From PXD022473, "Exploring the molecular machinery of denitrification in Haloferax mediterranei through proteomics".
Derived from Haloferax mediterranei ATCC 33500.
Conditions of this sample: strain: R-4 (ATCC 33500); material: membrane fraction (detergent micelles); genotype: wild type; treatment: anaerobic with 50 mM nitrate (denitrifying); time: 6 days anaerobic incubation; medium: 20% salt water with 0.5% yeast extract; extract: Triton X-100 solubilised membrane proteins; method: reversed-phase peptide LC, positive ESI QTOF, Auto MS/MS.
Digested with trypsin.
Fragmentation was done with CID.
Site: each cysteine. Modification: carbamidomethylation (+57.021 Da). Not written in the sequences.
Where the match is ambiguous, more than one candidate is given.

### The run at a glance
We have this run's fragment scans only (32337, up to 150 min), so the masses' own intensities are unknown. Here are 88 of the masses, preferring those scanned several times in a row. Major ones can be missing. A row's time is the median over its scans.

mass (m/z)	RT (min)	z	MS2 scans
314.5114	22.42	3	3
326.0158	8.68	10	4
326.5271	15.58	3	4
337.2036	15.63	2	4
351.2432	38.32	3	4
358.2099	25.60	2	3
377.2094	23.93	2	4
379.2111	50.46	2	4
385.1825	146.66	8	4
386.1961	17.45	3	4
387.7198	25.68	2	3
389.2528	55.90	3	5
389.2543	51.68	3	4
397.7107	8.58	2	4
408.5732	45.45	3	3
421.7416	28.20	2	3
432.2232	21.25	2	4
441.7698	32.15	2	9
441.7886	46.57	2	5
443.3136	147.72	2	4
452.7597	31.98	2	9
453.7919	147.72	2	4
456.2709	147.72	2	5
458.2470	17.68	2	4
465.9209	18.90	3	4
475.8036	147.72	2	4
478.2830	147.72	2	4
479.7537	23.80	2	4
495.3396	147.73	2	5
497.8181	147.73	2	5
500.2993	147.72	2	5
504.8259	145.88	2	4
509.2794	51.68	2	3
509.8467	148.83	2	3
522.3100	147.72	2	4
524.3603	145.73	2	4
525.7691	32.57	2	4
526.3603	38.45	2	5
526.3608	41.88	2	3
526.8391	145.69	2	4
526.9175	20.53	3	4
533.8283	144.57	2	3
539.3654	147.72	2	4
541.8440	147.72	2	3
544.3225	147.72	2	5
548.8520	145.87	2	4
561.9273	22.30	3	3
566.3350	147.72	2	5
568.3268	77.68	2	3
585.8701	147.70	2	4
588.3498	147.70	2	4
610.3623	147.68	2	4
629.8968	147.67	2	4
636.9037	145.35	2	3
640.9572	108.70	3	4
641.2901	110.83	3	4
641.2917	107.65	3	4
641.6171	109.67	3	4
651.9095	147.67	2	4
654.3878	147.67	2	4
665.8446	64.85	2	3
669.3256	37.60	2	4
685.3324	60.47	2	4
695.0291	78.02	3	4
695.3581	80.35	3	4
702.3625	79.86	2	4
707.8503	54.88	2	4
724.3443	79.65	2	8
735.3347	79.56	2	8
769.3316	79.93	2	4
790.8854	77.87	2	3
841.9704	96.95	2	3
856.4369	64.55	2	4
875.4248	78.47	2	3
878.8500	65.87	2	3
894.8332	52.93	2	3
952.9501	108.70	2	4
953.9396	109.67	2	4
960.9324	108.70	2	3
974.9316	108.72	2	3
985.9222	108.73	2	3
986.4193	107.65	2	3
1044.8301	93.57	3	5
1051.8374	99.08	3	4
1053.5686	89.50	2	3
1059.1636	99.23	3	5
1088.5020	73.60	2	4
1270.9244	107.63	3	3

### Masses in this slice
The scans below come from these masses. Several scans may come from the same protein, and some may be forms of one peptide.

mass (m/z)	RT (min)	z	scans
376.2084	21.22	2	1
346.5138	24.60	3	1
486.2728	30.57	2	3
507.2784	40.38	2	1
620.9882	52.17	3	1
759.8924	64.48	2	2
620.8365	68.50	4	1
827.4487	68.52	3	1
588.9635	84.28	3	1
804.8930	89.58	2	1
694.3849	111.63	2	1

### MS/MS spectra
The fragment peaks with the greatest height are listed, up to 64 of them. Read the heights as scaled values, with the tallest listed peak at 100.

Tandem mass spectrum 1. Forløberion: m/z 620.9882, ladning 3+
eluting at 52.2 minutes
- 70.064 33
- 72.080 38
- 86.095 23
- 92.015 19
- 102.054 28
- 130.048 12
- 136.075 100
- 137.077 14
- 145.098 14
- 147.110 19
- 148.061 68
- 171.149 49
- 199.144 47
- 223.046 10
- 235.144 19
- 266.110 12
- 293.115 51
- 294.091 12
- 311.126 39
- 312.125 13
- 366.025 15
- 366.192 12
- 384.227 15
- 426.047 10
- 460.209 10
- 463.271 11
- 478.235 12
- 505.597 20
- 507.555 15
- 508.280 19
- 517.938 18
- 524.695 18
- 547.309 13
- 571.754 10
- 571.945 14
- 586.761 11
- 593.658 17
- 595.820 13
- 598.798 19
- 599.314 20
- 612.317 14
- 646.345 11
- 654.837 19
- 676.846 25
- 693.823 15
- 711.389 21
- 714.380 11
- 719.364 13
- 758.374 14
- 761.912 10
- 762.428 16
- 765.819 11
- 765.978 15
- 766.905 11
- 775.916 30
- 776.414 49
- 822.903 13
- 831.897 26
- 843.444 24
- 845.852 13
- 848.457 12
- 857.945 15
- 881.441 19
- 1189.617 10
Ion assignments: y1 at 148.061, y2 at 311.126, y14²⁺ at 831.897, y15²⁺ at 881.441, b2 at 199.144, b13²⁺ at 711.389, b14²⁺ at 775.916, y1-H2O at 130.048, y2-H2O at 293.115, y14-H2O²⁺ at 822.903, b11-H2O at 1189.617, b11-NH3²⁺ at 595.820, b12-NH3²⁺ at 646.345, b14-H2O²⁺ at 766.905, b15-H2O²⁺ at 848.457, a2 at 171.149, Imm-P at 70.064, Imm-V at 72.080, Imm-L/I at 86.095, Imm-E at 102.054, Imm-Y at 136.075, Imm-Y isotope at 137.077, b14²⁺ isotope at 776.414
Likeliest peptide: VVYDVTHKPPATIEYE
Reliability: 0.90
From: GMP synthase [glutamine-hydrolyzing] subunit B (guaA, I3R7W0)

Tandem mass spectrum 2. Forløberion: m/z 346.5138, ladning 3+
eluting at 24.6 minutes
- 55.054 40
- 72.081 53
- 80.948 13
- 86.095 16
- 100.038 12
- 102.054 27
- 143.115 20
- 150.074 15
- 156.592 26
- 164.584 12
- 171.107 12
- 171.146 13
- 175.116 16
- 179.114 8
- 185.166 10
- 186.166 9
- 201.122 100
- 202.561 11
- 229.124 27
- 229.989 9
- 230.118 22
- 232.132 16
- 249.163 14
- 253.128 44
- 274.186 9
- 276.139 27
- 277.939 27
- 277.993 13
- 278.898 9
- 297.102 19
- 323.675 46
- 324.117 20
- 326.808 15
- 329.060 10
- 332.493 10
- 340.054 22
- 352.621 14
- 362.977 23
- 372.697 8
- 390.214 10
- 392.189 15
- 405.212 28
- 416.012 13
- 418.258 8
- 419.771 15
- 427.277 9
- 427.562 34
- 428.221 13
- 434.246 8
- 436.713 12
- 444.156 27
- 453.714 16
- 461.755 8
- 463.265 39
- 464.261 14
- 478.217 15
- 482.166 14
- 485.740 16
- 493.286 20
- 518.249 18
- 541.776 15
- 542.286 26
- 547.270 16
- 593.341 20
Ion assignments: y1 at 175.116, y2 at 274.186, y4 at 518.249, y5²⁺ at 323.675, y6²⁺ at 405.212, y7²⁺ at 461.755, b3 at 392.189, a2 at 201.122, Imm-V at 72.081, Imm-L/I at 86.095, Imm-E at 102.054
Likeliest peptide: DLYKDEVR
Reliability: 0.99
From: GMP synthase [glutamine-hydrolyzing] subunit B (guaA, I3R7W0)

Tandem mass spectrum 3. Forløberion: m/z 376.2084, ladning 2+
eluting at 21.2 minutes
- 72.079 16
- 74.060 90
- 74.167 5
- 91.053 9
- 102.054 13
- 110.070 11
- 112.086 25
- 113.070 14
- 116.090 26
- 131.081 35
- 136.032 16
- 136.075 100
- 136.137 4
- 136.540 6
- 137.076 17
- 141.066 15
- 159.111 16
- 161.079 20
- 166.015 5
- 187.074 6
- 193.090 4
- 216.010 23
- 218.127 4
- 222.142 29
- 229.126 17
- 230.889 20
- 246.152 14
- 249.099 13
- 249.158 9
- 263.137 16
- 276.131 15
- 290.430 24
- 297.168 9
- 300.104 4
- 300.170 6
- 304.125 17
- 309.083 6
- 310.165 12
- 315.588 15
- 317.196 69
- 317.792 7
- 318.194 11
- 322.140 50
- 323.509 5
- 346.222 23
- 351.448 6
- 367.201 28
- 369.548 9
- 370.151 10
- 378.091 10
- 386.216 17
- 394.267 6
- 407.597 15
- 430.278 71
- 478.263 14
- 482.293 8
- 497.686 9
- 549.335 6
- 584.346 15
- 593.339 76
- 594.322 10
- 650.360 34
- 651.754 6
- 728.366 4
Ion assignments: y2 at 246.152, y3 at 317.196, y4 at 430.278, y5 at 593.339, y5²⁺ at 297.168, y6 at 650.360, b3 at 322.140, y2-NH3 at 229.126, y3-NH3 at 300.170, b2-H2O at 141.066, b3-H2O at 304.125, a1 at 74.060, a2 at 131.081, parent-H2O²⁺ at 367.201, Imm-R-NH3 at 112.086, Imm-Y at 136.075
Likeliest peptide: TGYLAAR
Reliability: 0.99
From: Dolichyl-phosphate beta-D-mannosyltransferase (wcaA, I3R6H5)

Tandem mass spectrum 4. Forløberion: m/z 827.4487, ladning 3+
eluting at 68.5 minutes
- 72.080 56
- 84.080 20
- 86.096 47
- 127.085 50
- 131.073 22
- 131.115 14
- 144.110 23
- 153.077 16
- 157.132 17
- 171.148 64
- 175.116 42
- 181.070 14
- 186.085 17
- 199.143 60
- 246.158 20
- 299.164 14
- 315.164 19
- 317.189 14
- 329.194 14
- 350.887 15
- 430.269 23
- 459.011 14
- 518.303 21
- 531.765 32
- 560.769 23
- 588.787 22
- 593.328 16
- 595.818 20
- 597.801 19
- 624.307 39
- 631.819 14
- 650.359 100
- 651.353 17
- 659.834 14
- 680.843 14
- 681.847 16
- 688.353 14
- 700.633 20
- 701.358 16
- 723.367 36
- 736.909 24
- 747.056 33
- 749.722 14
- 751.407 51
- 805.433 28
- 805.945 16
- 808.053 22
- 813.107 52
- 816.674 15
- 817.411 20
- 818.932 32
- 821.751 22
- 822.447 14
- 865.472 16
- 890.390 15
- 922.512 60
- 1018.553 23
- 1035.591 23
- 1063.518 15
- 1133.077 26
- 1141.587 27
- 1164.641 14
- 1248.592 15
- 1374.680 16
Ion assignments: y1 at 175.116, y2 at 246.158, y3 at 317.189, y4 at 430.269, y5 at 593.328, y6 at 650.359, y7 at 751.407, y8 at 922.512, y9 at 1035.591, y9²⁺ at 518.303, y22²⁺ at 1141.587, b2 at 199.143, b14 at 1374.680, b15²⁺ at 723.367, b17²⁺ at 865.472, y9-NH3 at 1018.553, y22-NH3²⁺ at 1133.077, b6-H2O²⁺ at 329.194, a2 at 171.148, parent-NH3³⁺ at 821.751, int GAG at 186.085, Imm-V at 72.080, Imm-L/I at 86.096
Likeliest peptide: VVPIEHTENLGAGGAIK(carb)TGYLAAR
Reliability: 0.40
From: Dolichyl-phosphate beta-D-mannosyltransferase (wcaA, I3R6H5), if the peptide is right

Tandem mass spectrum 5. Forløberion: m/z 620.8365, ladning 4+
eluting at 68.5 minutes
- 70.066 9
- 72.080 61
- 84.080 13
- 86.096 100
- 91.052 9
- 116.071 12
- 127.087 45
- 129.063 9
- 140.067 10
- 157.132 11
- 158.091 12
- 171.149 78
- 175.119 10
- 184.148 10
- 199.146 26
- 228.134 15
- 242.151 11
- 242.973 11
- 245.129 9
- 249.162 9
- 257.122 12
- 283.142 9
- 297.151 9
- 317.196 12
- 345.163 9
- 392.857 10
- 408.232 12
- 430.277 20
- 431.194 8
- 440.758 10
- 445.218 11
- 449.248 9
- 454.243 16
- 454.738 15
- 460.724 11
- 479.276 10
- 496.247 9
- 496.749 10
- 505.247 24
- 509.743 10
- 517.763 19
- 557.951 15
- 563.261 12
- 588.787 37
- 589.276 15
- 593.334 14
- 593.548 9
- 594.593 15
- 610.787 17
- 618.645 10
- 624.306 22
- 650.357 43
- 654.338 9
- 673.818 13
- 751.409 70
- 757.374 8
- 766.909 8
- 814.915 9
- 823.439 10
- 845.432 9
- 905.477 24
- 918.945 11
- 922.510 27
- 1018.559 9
Ion assignments: none made
Likeliest peptide: unassigned

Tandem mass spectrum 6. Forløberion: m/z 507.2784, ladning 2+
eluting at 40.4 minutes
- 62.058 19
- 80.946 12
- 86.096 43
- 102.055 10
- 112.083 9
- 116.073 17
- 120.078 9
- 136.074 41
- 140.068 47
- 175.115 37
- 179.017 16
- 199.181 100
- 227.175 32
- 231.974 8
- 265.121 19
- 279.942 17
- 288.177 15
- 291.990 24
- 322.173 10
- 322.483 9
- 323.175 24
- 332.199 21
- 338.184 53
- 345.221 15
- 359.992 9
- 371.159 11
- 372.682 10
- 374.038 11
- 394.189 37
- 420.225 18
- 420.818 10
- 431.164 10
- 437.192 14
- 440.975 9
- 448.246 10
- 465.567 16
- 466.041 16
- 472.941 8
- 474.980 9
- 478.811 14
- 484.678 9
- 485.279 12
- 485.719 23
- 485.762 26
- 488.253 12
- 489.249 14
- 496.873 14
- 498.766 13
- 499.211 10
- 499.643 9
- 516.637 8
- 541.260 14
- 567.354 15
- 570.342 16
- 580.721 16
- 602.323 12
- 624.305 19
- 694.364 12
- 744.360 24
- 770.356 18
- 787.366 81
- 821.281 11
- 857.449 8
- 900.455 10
Ion assignments: y2 at 338.184, y4 at 624.305, y5 at 787.366, y5²⁺ at 394.189, y6 at 900.455, b2 at 227.175, b6²⁺ at 420.225, y5-NH3 at 770.356, a2 at 199.181, parent-NH3²⁺ at 498.766, Imm-L/I at 86.096, Imm-Y at 136.074
Likeliest peptide: LLYK(carb)DYR
Reliability: 0.90
From: Dolichyl-phosphate beta-D-mannosyltransferase (wcaA, I3R6H5)

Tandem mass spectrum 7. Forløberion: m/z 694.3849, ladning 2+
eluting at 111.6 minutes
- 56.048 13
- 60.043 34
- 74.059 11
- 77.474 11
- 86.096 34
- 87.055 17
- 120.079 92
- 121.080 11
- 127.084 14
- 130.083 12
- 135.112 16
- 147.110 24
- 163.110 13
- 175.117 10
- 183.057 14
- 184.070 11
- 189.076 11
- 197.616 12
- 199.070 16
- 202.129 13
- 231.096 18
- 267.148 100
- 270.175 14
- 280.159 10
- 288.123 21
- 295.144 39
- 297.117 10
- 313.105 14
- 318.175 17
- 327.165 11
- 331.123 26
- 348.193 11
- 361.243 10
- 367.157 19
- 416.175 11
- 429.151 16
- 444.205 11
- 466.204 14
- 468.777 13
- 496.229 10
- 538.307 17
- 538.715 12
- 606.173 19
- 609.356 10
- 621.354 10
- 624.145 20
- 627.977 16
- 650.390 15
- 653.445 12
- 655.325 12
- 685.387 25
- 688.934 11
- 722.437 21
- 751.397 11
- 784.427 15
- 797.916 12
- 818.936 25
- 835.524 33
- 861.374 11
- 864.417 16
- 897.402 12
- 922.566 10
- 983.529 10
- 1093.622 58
Ion assignments: y1 at 147.110, y3 at 361.243, y5 at 609.356, y6 at 722.437, y7 at 835.524, y8 at 922.566, y10 at 1093.622, b2 at 295.144, b4 at 466.204, y10-H2O²⁺ at 538.307, a2 at 267.148, parent-H2O²⁺ at 685.387, Imm-S at 60.043, Imm-T at 74.059, Imm-L/I at 86.096, Imm-N at 87.055, Imm-F at 120.079
Likeliest peptide: FFGNSILTFLTK
Reliability: 0.99
From: Dolichyl-phosphate beta-D-mannosyltransferase (wcaA, I3R6H5)

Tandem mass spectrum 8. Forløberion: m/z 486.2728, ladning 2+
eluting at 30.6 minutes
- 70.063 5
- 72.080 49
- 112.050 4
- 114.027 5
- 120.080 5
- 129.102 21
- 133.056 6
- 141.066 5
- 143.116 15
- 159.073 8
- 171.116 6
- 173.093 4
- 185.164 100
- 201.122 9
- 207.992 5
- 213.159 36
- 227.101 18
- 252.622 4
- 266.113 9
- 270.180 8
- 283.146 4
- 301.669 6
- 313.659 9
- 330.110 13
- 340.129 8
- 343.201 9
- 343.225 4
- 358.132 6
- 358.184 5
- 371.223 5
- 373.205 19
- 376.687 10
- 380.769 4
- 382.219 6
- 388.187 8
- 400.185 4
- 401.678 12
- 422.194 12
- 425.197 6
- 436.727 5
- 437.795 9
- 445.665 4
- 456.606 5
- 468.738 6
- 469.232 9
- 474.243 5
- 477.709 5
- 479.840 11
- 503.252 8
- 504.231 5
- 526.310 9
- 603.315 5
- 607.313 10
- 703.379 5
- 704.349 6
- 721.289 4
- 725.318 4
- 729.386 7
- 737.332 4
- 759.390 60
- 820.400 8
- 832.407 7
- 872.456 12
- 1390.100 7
Ion assignments: y3 at 373.205, y7 at 759.390, y8 at 872.456, b2 at 213.159, b3 at 270.180, y1-H2O at 129.102, a2 at 185.164, int VT at 201.122, int PE at 227.101, Imm-P at 70.063, Imm-V at 72.080
Likeliest peptide: VLGEVTPEK
Reliability: 0.98
From: GMP synthase [glutamine-hydrolyzing] subunit B (guaA, I3R7W0)

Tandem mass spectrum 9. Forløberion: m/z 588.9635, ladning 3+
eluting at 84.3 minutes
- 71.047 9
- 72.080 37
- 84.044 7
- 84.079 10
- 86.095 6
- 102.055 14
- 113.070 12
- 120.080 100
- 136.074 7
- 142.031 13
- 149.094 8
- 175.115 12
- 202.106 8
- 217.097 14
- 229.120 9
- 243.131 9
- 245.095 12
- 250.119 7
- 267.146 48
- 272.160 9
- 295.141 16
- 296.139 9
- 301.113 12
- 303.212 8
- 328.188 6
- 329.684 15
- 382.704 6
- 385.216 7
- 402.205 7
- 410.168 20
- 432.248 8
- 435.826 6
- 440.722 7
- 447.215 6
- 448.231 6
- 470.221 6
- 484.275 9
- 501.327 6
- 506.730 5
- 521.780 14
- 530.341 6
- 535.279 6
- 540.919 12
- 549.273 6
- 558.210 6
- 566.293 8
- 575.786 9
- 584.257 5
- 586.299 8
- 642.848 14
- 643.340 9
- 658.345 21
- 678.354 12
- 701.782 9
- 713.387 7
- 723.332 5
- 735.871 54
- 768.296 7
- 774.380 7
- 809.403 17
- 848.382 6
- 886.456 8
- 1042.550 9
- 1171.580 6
Ion assignments: y1 at 175.115, y2 at 303.212, y3 at 432.248, y5 at 658.345, y5²⁺ at 329.684, y7 at 886.456, y9 at 1042.550, y9²⁺ at 521.780, y10 at 1171.580, y10²⁺ at 586.299, y11²⁺ at 642.848, y12²⁺ at 678.354, y13²⁺ at 735.871, y14²⁺ at 809.403, b2 at 295.141, b3 at 410.168, b6 at 723.332, a2 at 267.146, int LE at 243.131, Imm-V at 72.080, Imm-E-H2O at 84.044, Imm-K-NH3 at 84.079, Imm-L/I at 86.095, Imm-E at 102.055, Imm-F at 120.080
Likeliest peptide: FFDALEGVIDPEEKR
Reliability: 0.99
From: GMP synthase [glutamine-hydrolyzing] subunit B (guaA, I3R7W0)

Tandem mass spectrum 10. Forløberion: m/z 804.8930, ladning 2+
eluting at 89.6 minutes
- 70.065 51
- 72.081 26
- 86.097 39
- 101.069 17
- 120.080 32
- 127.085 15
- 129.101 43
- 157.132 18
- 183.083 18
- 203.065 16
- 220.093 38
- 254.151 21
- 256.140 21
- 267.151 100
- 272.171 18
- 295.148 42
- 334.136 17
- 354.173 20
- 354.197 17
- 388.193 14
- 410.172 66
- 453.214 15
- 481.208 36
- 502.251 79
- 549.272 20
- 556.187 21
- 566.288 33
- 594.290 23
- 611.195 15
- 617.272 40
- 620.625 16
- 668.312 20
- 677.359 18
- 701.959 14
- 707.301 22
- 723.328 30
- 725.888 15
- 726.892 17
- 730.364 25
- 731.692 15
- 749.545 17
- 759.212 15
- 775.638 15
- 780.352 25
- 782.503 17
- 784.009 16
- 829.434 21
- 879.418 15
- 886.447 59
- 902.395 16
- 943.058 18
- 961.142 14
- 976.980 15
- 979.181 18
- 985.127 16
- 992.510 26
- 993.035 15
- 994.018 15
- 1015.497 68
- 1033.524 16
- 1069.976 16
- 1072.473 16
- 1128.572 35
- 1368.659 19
Relative to scan 9, the neutral mass is about 156.10 Da lighter. Shared peaks include that scan's b2, b3 and b6. Shifted by that mass: scan 9's y5 to 502.251 (y4 here), y7 to 730.364 (y6 here), y9 to 886.447 (y8 here), y10 to 1015.497 (y9 here).
Ion assignments: y4 at 502.251, y5 at 617.272, y6 at 730.364, y7 at 829.434, y8 at 886.447, y9 at 1015.497, y10 at 1128.572, b2 at 295.148, b3 at 410.172, b4 at 481.208, b5 at 594.290, b6 at 723.328, b7 at 780.352, b8 at 879.418, b9 at 992.510, y1-H2O at 129.101, a2 at 267.151, a4 at 453.214, Imm-P at 70.065, Imm-V at 72.081, Imm-L/I at 86.097, Imm-F at 120.080
Likeliest peptide: FFDALEGVIDPEEK
Reliability: 0.99
From: GMP synthase [glutamine-hydrolyzing] subunit B (guaA, I3R7W0)

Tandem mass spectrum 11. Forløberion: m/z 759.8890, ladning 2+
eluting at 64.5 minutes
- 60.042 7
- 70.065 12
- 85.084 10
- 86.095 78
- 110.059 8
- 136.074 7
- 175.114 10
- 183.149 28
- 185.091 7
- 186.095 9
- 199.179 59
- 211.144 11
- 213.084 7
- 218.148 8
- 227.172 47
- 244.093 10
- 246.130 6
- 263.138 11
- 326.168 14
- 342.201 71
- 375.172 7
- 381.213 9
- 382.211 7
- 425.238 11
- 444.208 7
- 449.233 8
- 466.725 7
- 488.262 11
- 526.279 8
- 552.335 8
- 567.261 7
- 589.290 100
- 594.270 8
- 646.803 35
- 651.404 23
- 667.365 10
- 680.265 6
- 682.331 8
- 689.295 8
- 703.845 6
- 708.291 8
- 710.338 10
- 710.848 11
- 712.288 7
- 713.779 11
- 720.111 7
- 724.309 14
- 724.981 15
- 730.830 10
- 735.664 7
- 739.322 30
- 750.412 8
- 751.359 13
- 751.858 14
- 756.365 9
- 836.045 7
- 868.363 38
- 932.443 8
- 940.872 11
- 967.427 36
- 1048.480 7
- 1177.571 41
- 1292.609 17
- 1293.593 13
Ion assignments: y2 at 218.148, y3 at 381.213, y7 at 739.322, y8 at 868.363, y9 at 967.427, y11 at 1177.571, y11²⁺ at 589.290, y12 at 1292.609, y12²⁺ at 646.803, b2 at 227.172, b3 at 342.201, b5 at 552.335, b6 at 651.404, a2 at 199.179, parent-NH3²⁺ at 751.359, int PI-CO at 183.149, int DP-CO at 185.091, int PI at 211.144, int DP at 213.084, int GDA at 244.093, int LDP at 326.168, int DPIV at 425.238, Imm-P at 70.065, Imm-L/I at 86.095, Imm-Y at 136.074, parent-NH3²⁺ isotope at 751.858
Likeliest peptide: LLDPIVEGDADYAK
Reliability: 0.99
From: Dolichyl-phosphate beta-D-mannosyltransferase (wcaA, I3R6H5)

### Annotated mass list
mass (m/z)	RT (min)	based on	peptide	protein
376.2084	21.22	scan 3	TGYLAAR	wcaA
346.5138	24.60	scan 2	DLYKDEVR	guaA
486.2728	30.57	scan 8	VLGEVTPEK	guaA
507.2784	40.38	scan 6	LLYK(carb)DYR	wcaA
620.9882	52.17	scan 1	VVYDVTHKPPATIEYE	guaA
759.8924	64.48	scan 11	LLDPIVEGDADYAK	wcaA
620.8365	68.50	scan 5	unassigned	-
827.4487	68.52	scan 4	VVPIEHTENLGAGGAIK(carb)TGYLAAR (only a guess)	wcaA, if the peptide is right
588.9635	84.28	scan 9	FFDALEGVIDPEEKR	guaA
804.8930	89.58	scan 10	FFDALEGVIDPEEK	guaA
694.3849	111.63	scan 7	FFGNSILTFLTK	wcaA

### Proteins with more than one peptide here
- Scans 1, 2, 8, 9 and 10: 5 peptides of GMP synthase [glutamine-hydrolyzing] subunit B (guaA, I3R7W0). These scans cover residues 86-100, 163-170, 197-205 and 290-305 of its 305 residues.
- Scans 3, 6, 7 and 11: 4 peptides of Dolichyl-phosphate beta-D-mannosyltransferase (wcaA, I3R6H5). These scans cover residues 109-115, 139-152, 156-162 and 170-181 of its 352 residues. Scan 4 may belong here too.